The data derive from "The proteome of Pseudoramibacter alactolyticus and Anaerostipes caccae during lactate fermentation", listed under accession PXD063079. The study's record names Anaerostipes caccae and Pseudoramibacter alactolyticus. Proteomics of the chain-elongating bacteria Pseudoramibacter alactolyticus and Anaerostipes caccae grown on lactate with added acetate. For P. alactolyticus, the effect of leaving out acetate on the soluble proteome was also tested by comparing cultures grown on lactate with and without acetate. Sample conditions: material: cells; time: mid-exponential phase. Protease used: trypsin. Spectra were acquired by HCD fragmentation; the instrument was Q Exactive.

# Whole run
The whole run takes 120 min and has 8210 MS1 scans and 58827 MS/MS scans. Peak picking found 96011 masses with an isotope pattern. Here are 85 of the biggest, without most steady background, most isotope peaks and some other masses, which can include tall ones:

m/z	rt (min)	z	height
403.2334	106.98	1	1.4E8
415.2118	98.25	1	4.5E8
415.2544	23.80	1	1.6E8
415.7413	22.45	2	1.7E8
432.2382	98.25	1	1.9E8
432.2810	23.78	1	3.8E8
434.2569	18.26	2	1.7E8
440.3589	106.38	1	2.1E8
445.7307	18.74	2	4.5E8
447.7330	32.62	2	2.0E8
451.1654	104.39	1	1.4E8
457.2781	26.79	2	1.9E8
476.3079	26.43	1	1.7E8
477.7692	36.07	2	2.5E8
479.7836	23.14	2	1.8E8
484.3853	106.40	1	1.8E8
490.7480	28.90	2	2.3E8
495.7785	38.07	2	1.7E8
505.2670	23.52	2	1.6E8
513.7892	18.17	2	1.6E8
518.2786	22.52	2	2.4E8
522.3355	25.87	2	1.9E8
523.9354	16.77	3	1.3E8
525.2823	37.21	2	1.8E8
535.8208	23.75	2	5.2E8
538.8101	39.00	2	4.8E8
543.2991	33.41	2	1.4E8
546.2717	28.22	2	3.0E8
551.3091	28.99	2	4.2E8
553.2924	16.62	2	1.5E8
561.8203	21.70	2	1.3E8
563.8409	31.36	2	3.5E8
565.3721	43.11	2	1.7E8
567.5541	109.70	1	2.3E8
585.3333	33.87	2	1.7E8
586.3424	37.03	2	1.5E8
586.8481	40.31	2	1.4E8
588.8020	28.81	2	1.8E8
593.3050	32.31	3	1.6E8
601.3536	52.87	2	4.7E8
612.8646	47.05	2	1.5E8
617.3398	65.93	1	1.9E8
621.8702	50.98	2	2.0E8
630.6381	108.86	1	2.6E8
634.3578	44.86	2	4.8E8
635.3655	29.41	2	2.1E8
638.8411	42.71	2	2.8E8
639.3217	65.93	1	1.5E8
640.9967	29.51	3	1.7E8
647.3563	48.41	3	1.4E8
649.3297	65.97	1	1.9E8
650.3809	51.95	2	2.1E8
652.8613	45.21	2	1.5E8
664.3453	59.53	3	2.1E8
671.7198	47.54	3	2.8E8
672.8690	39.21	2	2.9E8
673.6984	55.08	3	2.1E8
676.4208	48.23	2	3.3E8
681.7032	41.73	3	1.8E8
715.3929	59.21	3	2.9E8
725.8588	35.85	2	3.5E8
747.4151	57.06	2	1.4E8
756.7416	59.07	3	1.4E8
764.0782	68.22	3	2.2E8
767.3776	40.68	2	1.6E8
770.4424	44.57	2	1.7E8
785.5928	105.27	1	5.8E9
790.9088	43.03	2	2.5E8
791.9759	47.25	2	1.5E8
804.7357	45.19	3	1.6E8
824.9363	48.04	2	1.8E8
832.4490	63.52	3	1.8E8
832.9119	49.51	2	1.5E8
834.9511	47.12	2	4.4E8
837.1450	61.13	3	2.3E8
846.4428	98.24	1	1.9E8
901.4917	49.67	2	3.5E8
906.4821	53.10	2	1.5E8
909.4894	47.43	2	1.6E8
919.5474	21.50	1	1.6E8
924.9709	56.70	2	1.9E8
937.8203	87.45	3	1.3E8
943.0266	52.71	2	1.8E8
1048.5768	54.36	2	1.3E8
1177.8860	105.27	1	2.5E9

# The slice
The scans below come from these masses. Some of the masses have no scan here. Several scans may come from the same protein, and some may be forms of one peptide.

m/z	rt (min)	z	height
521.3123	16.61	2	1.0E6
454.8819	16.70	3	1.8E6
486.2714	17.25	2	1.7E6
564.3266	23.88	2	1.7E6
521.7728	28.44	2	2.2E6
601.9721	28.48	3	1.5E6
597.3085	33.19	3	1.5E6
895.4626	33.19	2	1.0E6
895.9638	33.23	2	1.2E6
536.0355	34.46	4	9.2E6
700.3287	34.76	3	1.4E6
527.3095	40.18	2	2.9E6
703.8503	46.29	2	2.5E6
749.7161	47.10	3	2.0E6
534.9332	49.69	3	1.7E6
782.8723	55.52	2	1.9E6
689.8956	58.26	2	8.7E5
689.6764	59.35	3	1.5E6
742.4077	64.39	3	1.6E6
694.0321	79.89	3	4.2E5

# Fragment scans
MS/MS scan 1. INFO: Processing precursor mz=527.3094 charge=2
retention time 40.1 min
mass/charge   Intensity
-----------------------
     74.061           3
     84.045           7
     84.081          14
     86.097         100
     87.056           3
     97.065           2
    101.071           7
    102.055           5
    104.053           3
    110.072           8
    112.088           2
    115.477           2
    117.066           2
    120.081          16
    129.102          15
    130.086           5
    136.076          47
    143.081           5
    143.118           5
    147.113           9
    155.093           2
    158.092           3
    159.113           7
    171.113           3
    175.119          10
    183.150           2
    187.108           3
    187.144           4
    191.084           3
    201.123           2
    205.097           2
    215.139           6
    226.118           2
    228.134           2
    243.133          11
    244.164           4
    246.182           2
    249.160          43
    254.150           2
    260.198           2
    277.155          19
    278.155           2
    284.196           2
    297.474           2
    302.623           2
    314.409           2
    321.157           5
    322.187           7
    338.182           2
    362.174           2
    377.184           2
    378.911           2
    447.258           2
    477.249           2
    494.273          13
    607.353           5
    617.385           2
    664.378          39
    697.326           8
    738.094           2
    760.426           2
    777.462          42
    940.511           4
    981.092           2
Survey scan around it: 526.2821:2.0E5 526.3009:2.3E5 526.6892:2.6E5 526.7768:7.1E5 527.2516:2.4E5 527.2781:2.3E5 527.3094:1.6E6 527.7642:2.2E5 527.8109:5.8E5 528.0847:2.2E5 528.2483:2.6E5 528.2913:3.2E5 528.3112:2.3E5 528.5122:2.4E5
Fragment assignments: 175.119 is y1, 338.182 is y2, 494.273 is y4, 607.353 is y5, 664.378 is y6, 777.462 is y7, 277.155 is b2, 447.258 is b4, 158.092 is y1-NH3, 321.157 is y2-NH3, 477.249 is y4-NH3, 249.160 is a2, 143.118 is int. IG-CO, 171.113 is int. IG, 228.134 is int. GIG, 284.196 is int. IGI, 86.097 is L/I immonium, 112.088 is R-NH3 immonium, 136.076 is Y immonium
Ranked matches: {"LYIGIGVYR": "firm"}
From: Glycosyl hydrolase-like 10 domain-containing protein (ANACAC_03512, B0MIQ7, Anaerostipes caccae)

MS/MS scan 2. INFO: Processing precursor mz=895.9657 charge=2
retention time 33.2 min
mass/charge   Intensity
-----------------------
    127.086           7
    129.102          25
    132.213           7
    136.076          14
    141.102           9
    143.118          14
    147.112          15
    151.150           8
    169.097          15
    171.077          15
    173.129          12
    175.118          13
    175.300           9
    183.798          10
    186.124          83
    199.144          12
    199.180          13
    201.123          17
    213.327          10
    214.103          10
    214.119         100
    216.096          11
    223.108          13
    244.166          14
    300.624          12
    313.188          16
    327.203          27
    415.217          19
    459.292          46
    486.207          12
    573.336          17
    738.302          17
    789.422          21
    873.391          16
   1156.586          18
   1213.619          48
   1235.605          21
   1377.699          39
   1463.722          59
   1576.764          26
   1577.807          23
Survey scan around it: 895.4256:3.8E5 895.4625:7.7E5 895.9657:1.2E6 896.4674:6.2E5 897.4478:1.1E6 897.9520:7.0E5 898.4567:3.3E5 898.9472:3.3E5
Fragment assignments: 147.112 is y1, 459.292 is y4, 573.336 is y5, 1156.586 is y10, 1213.619 is y11, 1463.722 is y13, 214.119 is b2, 327.203 is b3, 129.102 is y1-H2O, 186.124 is a2, 173.129 is int. LS-CO, 201.123 is int. LS, 313.188 is int. PSK, 136.076 is Y immonium
Ranked matches: {"NVLSYGGSLYYNPSKK isolated at M+1": "good"}
From: Glycosyl hydrolase-like 10 domain-containing protein (ANACAC_03512, B0MIQ7, Anaerostipes caccae)

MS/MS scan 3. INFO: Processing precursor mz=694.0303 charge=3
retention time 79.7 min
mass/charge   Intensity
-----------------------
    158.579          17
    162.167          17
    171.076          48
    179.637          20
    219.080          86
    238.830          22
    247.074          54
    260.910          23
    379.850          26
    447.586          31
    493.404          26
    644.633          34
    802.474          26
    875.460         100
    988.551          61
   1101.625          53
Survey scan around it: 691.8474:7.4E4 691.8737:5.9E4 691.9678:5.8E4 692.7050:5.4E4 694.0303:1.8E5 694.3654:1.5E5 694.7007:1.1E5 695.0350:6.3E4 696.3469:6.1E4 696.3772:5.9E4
Fragment assignments: 875.460 is y8, 988.551 is y9, 1101.625 is y10, 247.074 is b2, 219.080 is a2
Ranked matches: {"DMASFLSNLLLGTEGDIKR": "tentative"}
From: DNA 3'-5' helicase (ANACAC_01473, B0MD30, Anaerostipes caccae), if the peptide is right

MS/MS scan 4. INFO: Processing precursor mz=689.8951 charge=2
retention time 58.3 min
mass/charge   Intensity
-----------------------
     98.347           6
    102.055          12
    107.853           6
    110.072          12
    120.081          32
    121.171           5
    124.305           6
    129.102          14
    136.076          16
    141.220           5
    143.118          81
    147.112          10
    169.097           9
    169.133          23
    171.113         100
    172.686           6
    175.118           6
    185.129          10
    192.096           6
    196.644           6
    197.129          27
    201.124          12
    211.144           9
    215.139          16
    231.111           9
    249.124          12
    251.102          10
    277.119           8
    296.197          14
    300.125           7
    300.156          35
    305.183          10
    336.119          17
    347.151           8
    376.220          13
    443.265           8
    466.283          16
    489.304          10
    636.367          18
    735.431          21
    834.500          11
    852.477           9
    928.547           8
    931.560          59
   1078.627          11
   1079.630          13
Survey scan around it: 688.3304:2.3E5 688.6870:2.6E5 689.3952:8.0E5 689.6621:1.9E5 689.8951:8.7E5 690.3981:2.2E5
Fragment assignments: 147.112 is y1, 305.183 is y3, 376.220 is y4, 489.304 is y5, 636.367 is y6, 735.431 is y7, 834.500 is y8, 931.560 is y9, 466.283 is y9++, 1078.627 is y10, 171.113 is b2, 300.156 is b3, 129.102 is y1-H2O, 143.118 is a2, 169.133 is int. PV-CO, 185.129 is int. IA, 197.129 is int. PV, 249.124 is int. EF-CO, 277.119 is int. EF, 296.197 is int. PVV, 443.265 is int. FPVV, 102.055 is E immonium, 120.081 is F immonium, 1079.630 is y10 iso1
Ranked matches: {"GLEFPVVFIAGTK isolated at M+1": "firm"}
From: DNA 3'-5' helicase (ANACAC_01473, B0MD30, Anaerostipes caccae)

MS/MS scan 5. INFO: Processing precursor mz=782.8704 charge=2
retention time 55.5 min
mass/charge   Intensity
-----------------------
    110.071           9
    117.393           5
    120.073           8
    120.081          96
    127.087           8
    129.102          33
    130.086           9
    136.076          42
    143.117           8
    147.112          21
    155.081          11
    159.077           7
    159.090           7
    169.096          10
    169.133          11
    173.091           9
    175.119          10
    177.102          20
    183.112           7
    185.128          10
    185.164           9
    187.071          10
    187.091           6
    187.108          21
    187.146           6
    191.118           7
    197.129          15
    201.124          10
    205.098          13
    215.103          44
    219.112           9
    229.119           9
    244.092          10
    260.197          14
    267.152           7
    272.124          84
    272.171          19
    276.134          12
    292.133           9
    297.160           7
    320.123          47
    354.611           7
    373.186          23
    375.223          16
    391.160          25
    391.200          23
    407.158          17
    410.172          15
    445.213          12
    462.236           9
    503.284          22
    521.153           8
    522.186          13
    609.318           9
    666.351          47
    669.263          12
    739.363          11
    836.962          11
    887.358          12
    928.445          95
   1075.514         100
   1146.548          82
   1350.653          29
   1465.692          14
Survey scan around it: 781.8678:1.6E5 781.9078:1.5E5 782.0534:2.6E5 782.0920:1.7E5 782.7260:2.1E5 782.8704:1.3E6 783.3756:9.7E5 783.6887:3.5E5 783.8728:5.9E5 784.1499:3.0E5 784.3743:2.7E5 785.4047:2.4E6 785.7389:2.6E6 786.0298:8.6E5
Fragment assignments: 147.112 is y1, 260.197 is y2, 375.223 is y3, 503.284 is y4, 666.351 is y5, 928.445 is y7, 1075.514 is y8, 1146.548 is y9, 1350.653 is y11, 215.103 is b2, 272.124 is b3, 129.102 is y1-H2O, 130.086 is y1-NH3, 187.108 is a2, 177.102 is int. GF-CO, 191.118 is int. FA-CO, 201.124 is int. DL-CO, 205.098 is int. GF, 219.112 is int. FA, 229.119 is int. DL, 244.092 is int. QD, 276.134 is int. GFA, 320.123 is int. DGF, 391.160 is int. DGFA, 407.158 is int. DYQ, 410.172 is int. FFD, 522.186 is int. DYQD, 120.081 is F immonium, 136.076 is Y immonium
Ranked matches: {"VDGFAFFDYQDLK": "firm"}
From: Glycosyl hydrolase-like 10 domain-containing protein (ANACAC_03512, B0MIQ7, Anaerostipes caccae)

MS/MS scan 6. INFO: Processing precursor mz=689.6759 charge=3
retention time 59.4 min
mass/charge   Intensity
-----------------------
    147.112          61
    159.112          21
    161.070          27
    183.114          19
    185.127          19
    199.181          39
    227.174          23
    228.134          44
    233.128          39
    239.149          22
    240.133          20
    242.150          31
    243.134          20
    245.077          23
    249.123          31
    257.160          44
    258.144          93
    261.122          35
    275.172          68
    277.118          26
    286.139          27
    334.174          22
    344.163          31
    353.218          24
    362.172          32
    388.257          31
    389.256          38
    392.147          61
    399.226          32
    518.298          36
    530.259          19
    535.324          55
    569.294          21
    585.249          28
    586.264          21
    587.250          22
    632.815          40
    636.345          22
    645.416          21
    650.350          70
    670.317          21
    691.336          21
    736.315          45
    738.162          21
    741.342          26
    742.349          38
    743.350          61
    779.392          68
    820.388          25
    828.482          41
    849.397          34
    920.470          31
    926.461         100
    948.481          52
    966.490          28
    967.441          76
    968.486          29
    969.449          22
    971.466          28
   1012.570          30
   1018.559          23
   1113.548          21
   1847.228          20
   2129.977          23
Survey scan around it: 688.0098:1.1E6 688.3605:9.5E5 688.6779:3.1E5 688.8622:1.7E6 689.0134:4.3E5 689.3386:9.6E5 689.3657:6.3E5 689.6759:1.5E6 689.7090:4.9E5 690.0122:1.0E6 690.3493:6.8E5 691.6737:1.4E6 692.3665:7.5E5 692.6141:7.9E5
Fragment assignments: no ion series assigned
Ranked matches: none found

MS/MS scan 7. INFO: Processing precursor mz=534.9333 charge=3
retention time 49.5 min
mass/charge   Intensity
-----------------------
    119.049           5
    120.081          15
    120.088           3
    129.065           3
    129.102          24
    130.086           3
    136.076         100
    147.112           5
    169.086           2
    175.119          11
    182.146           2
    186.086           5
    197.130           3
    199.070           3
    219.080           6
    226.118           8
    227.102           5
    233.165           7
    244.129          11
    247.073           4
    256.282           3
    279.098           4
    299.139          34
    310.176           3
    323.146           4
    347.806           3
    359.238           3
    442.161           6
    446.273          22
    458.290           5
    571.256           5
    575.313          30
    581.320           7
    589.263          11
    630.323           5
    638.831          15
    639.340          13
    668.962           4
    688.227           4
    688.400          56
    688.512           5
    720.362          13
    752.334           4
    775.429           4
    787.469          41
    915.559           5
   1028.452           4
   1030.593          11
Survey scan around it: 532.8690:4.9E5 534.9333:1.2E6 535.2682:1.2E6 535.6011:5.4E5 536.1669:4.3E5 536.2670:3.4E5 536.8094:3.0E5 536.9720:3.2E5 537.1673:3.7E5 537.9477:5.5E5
Fragment assignments: 175.119 is y1, 359.238 is y3, 446.273 is y4, 575.313 is y5, 688.400 is y6, 787.469 is y7, 915.559 is y8, 458.290 is y8++, 1030.593 is y9, 581.320 is y10++, 638.831 is y11++, 720.362 is y12++, 442.161 is b3, 688.227 is b5, 630.323 is y11-NH3++, 299.139 is a2, 219.080 is int. DM-CO, 244.129 is int. DK, 247.073 is int. DM, 279.098 is int. YD, 136.076 is Y immonium
Ranked matches: {"YYDMDKVIESALR": "firm"}
From: UDP-galactopyranose mutase (glf, B0M9V3, Anaerostipes caccae)

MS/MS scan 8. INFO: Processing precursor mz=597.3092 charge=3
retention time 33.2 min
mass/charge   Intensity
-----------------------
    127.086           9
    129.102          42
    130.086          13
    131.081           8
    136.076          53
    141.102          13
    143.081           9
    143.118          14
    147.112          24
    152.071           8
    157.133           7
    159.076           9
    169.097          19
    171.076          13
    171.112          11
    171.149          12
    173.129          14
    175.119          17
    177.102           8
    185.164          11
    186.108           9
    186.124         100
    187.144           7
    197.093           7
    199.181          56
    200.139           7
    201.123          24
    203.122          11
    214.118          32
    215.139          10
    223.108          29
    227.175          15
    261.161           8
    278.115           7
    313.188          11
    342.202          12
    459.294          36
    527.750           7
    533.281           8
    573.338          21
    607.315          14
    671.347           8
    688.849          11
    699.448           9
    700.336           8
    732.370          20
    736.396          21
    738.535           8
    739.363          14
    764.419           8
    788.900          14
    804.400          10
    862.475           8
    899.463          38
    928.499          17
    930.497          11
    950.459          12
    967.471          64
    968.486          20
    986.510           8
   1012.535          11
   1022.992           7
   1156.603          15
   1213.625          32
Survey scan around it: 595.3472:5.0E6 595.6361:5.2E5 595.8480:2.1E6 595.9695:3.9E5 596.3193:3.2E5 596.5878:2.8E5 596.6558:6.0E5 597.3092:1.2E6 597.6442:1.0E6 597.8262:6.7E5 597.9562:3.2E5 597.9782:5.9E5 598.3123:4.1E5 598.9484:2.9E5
Fragment assignments: 147.112 is y1, 459.294 is y4, 573.338 is y5, 736.396 is y6, 899.463 is y7, 1012.535 is y8, 1156.603 is y10, 1213.625 is y11, 607.315 is y11++, 688.849 is y12++, 732.370 is y13++, 788.900 is y14++, 214.118 is b2, 129.102 is y1-H2O, 130.086 is y1-NH3, 197.093 is b2-NH3, 186.124 is a2, 173.129 is int. LS-CO, 201.123 is int. LS, 278.115 is int. YN, 313.188 is int. PSK, 136.076 is Y immonium
Ranked matches: {"NVLSYGGSLYYNPSKK": "firm"}
From: Glycosyl hydrolase-like 10 domain-containing protein (ANACAC_03512, B0MIQ7, Anaerostipes caccae)

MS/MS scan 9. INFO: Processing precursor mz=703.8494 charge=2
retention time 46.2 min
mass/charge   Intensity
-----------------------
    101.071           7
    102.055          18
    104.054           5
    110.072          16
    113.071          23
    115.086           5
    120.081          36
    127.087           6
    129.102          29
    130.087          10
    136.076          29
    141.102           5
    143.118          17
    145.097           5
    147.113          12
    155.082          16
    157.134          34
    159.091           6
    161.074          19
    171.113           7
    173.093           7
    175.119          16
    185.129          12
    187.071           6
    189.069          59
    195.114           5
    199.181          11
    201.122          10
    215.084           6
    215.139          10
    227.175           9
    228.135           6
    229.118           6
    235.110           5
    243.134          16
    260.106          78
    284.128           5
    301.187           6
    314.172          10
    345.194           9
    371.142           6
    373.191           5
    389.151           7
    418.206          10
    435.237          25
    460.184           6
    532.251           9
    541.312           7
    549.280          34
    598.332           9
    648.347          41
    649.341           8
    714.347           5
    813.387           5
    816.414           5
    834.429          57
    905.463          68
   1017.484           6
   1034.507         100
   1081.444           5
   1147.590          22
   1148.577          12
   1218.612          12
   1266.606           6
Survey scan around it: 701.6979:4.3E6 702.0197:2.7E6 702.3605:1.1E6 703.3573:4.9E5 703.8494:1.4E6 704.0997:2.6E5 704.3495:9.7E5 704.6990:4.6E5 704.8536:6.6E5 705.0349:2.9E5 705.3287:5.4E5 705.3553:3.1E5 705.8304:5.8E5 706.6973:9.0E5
Fragment assignments: 175.119 is y1, 435.237 is y3, 549.280 is y4, 648.347 is y5, 834.429 is y6, 905.463 is y7, 1034.507 is y8, 1147.590 is y9, 189.069 is b2, 260.106 is b3, 373.191 is b4, 418.206 is y3-NH3, 532.251 is y4-NH3, 1017.484 is y8-NH3, 161.074 is a2, 345.194 is a4, 157.134 is int. AI-CO, 185.129 is int. AI, 215.139 is int. IE-CO, 243.134 is int. IE, 314.172 is int. AIE, 102.055 is E immonium, 104.054 is M immonium, 136.076 is Y immonium, 159.091 is W immonium
Ranked matches: {"GMAIEAWVNPYR": "firm"}
From: Glycosyl hydrolase-like 10 domain-containing protein (ANACAC_03512, B0MIQ7, Anaerostipes caccae)

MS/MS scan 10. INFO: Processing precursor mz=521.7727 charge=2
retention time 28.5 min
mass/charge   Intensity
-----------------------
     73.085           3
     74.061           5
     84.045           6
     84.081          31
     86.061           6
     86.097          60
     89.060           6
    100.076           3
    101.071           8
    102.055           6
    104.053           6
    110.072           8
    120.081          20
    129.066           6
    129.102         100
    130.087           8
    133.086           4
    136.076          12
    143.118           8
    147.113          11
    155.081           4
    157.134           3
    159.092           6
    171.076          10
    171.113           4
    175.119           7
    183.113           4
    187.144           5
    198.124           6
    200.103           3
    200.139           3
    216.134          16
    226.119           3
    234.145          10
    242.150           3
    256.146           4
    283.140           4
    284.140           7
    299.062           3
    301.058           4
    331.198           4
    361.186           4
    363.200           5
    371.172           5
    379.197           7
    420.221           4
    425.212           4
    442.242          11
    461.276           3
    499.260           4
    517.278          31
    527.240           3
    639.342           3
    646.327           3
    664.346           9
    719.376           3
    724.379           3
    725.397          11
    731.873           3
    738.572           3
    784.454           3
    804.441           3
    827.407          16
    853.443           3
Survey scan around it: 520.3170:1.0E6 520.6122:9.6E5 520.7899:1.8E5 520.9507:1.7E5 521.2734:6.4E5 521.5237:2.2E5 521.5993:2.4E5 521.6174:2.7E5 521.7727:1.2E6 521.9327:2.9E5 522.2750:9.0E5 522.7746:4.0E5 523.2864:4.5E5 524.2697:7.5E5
Fragment assignments: 147.113 is y1, 234.145 is y2, 420.221 is y3, 517.278 is y4, 664.346 is y5, 827.407 is y6, 216.134 is b2, 379.197 is b3, 129.102 is y1-H2O, 130.087 is y1-NH3, 198.124 is b2-H2O, 361.186 is b3-H2O, 371.172 is int. PWS, 84.081 is K-NH3 immonium, 120.081 is F immonium, 136.076 is Y immonium, 159.092 is W immonium
Ranked matches: {"SKYFPWSK": "firm"}
From: Glycosyl hydrolase-like 10 domain-containing protein (ANACAC_03512, B0MIQ7, Anaerostipes caccae)

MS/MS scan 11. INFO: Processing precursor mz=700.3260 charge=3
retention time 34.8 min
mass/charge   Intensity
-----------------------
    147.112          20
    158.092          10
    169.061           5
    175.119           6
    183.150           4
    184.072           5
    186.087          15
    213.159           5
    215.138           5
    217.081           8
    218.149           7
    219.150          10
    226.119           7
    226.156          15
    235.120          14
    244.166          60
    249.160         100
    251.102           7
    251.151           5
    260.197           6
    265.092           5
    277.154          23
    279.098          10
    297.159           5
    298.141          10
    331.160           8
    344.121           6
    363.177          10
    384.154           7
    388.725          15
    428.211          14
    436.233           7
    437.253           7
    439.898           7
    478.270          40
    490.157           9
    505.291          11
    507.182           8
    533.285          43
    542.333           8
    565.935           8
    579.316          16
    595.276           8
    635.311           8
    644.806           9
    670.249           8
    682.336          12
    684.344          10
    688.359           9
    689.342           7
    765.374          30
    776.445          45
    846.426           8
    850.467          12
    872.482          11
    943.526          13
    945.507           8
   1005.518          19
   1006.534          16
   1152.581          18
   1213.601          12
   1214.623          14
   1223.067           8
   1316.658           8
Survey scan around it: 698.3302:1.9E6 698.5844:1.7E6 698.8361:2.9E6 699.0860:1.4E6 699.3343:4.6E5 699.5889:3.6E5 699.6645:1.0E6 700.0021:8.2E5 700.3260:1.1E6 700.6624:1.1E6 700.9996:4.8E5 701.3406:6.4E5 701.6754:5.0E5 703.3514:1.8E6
Fragment assignments: 147.112 is y1, 244.166 is y2, 542.333 is y5, 776.445 is y7, 388.725 is y7++, 1005.518 is y9, 1152.581 is y10, 277.154 is b2, 226.156 is y2-H2O, 249.160 is a2, 363.177 is int. PHQ, 436.233 is int. HQGI, 533.285 is int. PHQGI
Ranked matches: {"YIYDN[+0.9840]NYFNDPHQGIPK": "speculative", "YIYDNN[+0.9840]YFNDPHQGIPK": "speculative", "YIYDNNYFNDPHQGIPK isolated at M+1": "speculative"}
From: UDP-galactopyranose mutase (glf, B0M9V3, Anaerostipes caccae)

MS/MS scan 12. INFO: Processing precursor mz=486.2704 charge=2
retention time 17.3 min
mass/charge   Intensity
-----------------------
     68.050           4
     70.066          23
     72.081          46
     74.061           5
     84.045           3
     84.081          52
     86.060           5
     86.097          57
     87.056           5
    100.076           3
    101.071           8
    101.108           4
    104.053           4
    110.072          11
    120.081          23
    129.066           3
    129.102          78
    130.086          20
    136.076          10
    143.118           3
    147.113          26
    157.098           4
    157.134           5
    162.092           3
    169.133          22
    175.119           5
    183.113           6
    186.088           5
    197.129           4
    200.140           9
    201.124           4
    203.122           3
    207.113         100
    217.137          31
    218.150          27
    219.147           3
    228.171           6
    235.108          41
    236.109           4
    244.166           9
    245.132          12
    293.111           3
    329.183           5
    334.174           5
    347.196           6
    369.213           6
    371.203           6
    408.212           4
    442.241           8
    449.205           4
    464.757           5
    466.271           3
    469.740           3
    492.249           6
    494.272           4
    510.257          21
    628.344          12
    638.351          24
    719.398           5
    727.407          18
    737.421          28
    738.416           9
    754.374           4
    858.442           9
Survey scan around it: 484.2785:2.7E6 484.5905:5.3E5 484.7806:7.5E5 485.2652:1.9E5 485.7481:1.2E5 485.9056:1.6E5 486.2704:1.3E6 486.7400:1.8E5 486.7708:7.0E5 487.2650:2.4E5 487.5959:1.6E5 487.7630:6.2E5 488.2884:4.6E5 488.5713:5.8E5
Fragment assignments: 147.113 is y1, 371.203 is y3, 442.241 is y4, 628.344 is y6, 727.407 is y7, 858.442 is y8, 245.132 is b2, 129.102 is y1-H2O, 130.086 is y1-NH3, 217.137 is a2, 72.081 is V immonium, 84.081 is K-NH3 immonium, 86.097 is L/I immonium, 101.108 is K immonium, 104.053 is M immonium, 110.072 is H immonium
Ranked matches: {"IMVSVAHSK": "firm"}
From: Glycosyl hydrolase-like 10 domain-containing protein (ANACAC_03512, B0MIQ7, Anaerostipes caccae)

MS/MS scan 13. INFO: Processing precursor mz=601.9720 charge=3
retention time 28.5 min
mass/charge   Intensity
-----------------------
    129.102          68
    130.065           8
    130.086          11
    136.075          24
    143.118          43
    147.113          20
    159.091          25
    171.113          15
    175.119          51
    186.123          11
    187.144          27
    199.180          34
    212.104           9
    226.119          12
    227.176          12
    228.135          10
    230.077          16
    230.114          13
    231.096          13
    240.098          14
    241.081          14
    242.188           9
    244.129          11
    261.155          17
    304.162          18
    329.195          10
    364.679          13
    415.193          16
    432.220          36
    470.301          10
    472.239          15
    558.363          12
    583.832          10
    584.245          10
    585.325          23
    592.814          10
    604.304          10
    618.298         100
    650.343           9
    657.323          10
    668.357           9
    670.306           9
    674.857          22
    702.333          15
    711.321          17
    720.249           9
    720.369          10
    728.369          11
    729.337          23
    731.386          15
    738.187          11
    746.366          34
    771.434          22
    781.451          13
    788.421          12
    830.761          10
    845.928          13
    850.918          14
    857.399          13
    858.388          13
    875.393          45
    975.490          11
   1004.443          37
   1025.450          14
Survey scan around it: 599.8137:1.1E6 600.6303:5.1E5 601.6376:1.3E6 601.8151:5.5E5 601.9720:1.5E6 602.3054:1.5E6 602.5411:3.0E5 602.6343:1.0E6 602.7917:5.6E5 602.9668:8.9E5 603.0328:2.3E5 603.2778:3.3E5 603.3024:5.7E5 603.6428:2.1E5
Fragment assignments: no ion series assigned
Ranked matches: unknown

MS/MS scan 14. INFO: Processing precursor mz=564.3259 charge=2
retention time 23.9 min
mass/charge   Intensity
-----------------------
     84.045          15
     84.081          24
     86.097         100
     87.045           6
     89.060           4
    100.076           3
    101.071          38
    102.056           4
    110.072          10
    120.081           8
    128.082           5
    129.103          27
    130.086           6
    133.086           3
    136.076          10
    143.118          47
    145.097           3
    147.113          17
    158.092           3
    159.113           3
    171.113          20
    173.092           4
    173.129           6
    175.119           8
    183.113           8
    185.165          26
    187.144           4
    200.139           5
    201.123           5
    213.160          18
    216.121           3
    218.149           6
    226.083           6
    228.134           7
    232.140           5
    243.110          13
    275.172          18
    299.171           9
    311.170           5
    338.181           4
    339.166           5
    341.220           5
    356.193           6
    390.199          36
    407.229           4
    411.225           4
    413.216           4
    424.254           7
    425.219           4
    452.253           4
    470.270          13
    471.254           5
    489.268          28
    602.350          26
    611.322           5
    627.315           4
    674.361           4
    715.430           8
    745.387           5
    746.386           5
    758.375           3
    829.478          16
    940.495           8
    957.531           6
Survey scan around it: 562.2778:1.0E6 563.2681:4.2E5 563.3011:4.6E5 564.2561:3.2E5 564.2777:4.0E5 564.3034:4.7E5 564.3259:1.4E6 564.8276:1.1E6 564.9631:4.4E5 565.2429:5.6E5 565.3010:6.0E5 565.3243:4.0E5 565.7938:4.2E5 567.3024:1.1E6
Fragment assignments: 147.113 is y1, 218.149 is y2, 275.172 is y3, 390.199 is y4, 489.268 is y5, 602.350 is y6, 715.430 is y7, 829.478 is y8, 957.531 is y9, 171.113 is b2, 299.171 is b3, 413.216 is b4, 129.103 is y1-H2O, 130.086 is y1-NH3, 200.139 is y2-H2O, 201.123 is y2-NH3, 143.118 is a2, 185.165 is int. IV-CO, 213.160 is int. IV, 228.134 is int. VQ, 243.110 is int. QN, 341.220 is int. NLI, 356.193 is int. QNL, 84.045 is Q-NH3 immonium, 84.081 is K-NH3 immonium, 86.097 is L/I immonium, 101.071 is Q immonium
Ranked matches: {"AVQNLIVN[+0.9840]GAK": "firm"}
From: Glycosyl hydrolase-like 10 domain-containing protein (ANACAC_03512, B0MIQ7, Anaerostipes caccae)

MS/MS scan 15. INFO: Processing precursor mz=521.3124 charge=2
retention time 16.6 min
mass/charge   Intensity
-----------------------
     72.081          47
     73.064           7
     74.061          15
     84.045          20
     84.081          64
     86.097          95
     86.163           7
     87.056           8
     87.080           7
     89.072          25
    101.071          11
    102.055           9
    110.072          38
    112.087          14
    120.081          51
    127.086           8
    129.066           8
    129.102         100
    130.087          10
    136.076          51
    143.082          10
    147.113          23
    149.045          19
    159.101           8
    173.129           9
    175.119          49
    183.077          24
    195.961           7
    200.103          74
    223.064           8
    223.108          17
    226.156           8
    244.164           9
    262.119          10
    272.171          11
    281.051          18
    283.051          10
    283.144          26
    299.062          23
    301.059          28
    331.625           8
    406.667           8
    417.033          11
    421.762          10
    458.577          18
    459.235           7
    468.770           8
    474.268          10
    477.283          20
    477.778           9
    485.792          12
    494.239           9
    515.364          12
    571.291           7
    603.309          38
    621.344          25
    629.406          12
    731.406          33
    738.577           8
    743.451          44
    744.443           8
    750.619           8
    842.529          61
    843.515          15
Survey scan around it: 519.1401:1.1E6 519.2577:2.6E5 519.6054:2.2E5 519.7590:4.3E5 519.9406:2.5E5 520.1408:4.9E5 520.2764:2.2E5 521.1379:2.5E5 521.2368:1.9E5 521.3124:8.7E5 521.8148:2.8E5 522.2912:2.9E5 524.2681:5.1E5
Fragment assignments: 175.119 is y1, 515.364 is y4, 629.406 is y5, 743.451 is y6, 842.529 is y7, 421.762 is y7++, 485.792 is y8++, 200.103 is b2, 477.283 is y8-NH3++, 183.077 is b2-NH3, 72.081 is V immonium, 84.045 is Q-NH3 immonium, 84.081 is K-NH3 immonium, 86.097 is L/I immonium, 87.056 is N immonium, 101.071 is Q immonium, 112.087 is R-NH3 immonium
Ranked matches: {"AQVNNLVKR": "good"}
From: Glycosyl hydrolase-like 10 domain-containing protein (ANACAC_03512, B0MIQ7, Anaerostipes caccae)

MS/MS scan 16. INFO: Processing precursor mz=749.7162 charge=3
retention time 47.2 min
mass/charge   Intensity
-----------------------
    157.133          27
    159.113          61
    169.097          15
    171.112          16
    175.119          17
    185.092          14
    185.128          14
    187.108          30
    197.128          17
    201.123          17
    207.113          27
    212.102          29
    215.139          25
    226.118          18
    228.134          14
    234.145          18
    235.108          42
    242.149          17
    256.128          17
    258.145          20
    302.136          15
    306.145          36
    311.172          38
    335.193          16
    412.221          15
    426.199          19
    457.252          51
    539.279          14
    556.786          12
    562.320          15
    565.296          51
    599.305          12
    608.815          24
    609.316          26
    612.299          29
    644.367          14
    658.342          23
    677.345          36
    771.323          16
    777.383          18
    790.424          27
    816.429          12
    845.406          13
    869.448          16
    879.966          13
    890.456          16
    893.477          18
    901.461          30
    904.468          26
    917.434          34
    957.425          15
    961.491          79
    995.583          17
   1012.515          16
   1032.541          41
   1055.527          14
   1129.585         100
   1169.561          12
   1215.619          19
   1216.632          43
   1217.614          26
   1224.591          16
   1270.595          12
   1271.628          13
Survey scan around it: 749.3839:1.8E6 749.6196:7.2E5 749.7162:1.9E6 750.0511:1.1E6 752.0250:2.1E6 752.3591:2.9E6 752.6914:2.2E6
Fragment assignments: 234.145 is y2, 335.193 is y3, 562.320 is y5, 677.345 is y6, 790.424 is y7, 904.468 is y8, 961.491 is y9, 1032.541 is y10, 1129.585 is y11, 565.296 is y11++, 1216.632 is y12, 608.815 is y12++, 187.108 is b2, 302.136 is b3, 612.299 is b6, 917.434 is b9, 556.786 is y11-NH3++, 169.097 is b2-H2O, 1012.515 is b10-H2O, 159.113 is a2, 171.112 is int. GI, 185.092 is int. SP, 197.128 is int. LT-H2O, 201.123 is int. VT, 212.102 is int. PN, 215.139 is int. LT, 226.118 is int. PAG, 228.134 is int. NI, 256.128 is int. SPA, 258.145 is int. GIS, 306.145 is int. TFG, 311.172 is int. PNV, 412.221 is int. PNVT, 426.199 is int. VDPN, 609.316 is y12++ iso1
Ranked matches: {"SVDPNVTFGISPAGNIDNLTSK isolated at M+1": "firm"}
From: Glycosyl hydrolase-like 10 domain-containing protein (ANACAC_03512, B0MIQ7, Anaerostipes caccae)

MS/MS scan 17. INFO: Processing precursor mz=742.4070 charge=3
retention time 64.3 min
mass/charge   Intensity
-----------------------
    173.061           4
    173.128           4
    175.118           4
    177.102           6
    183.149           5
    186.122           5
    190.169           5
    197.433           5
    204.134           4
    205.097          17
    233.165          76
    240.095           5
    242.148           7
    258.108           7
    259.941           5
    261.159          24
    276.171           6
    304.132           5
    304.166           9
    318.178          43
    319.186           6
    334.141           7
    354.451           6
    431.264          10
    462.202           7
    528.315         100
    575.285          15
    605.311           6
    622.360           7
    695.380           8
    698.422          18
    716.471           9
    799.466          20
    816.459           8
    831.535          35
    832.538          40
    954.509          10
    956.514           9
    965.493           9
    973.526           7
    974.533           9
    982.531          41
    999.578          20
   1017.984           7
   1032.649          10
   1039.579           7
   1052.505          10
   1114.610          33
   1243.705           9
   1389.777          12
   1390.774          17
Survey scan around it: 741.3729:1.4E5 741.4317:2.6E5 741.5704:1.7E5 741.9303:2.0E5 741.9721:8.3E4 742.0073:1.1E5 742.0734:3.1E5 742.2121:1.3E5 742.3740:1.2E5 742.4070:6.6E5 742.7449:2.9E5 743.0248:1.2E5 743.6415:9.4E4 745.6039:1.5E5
Fragment assignments: no ion series assigned
Ranked matches: no reliable match

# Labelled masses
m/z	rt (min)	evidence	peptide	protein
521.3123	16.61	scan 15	AQVNNLVKR	Glycosyl hydrolase-like 10 domain-containing protein (B0MIQ7)
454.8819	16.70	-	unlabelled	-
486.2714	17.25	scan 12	IMVSVAHSK	Glycosyl hydrolase-like 10 domain-containing protein (B0MIQ7)
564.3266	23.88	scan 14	AVQNLIVN[+0.9840]GAK	Glycosyl hydrolase-like 10 domain-containing protein (B0MIQ7)
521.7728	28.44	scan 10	SKYFPWSK	Glycosyl hydrolase-like 10 domain-containing protein (B0MIQ7)
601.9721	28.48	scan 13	unlabelled	-
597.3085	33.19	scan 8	NVLSYGGSLYYNPSKK	Glycosyl hydrolase-like 10 domain-containing protein (B0MIQ7)
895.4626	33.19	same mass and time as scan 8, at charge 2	NVLSYGGSLYYNPSKK	Glycosyl hydrolase-like 10 domain-containing protein (B0MIQ7)
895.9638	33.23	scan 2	NVLSYGGSLYYNPSKK isolated at M+1	Glycosyl hydrolase-like 10 domain-containing protein (B0MIQ7)
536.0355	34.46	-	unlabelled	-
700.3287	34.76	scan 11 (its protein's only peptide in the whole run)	YIYDN[+0.9840]NYFNDPHQGIPK (uncertain)	glf (rests on one peptide)
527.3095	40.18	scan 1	LYIGIGVYR	Glycosyl hydrolase-like 10 domain-containing protein (B0MIQ7)
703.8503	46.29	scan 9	GMAIEAWVNPYR	Glycosyl hydrolase-like 10 domain-containing protein (B0MIQ7)
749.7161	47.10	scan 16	SVDPNVTFGISPAGNIDNLTSK isolated at M+1	Glycosyl hydrolase-like 10 domain-containing protein (B0MIQ7)
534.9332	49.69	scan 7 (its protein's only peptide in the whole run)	YYDMDKVIESALR	glf (rests on one peptide)
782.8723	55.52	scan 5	VDGFAFFDYQDLK	Glycosyl hydrolase-like 10 domain-containing protein (B0MIQ7)
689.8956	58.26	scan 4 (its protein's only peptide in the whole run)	GLEFPVVFIAGTK isolated at M+1	DNA 3'-5' helicase (B0MD30) (rests on one peptide)
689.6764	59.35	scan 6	unlabelled	-
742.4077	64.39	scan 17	unlabelled	-
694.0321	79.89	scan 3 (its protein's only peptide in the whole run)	DMASFLSNLLLGTEGDIKR (uncertain)	DNA 3'-5' helicase (B0MD30), if the peptide is right (rests on one peptide)

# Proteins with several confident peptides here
- Scans 1, 2, 5, 8, 9, 10, 12, 14, 15 and 16: 9 peptides of Glycosyl hydrolase-like 10 domain-containing protein (ANACAC_03512, B0MIQ7, Anaerostipes caccae). These scans cover residues 122-129, 146-166, 195-221, 274-282, 289-310, 363-371 and 405-417 of its 433 residues.
- Scans 7 and 11: 2 peptides of UDP-galactopyranose mutase (glf, B0M9V3, Anaerostipes caccae). These scans cover residues 106-122 and 277-289 of its 297 residues.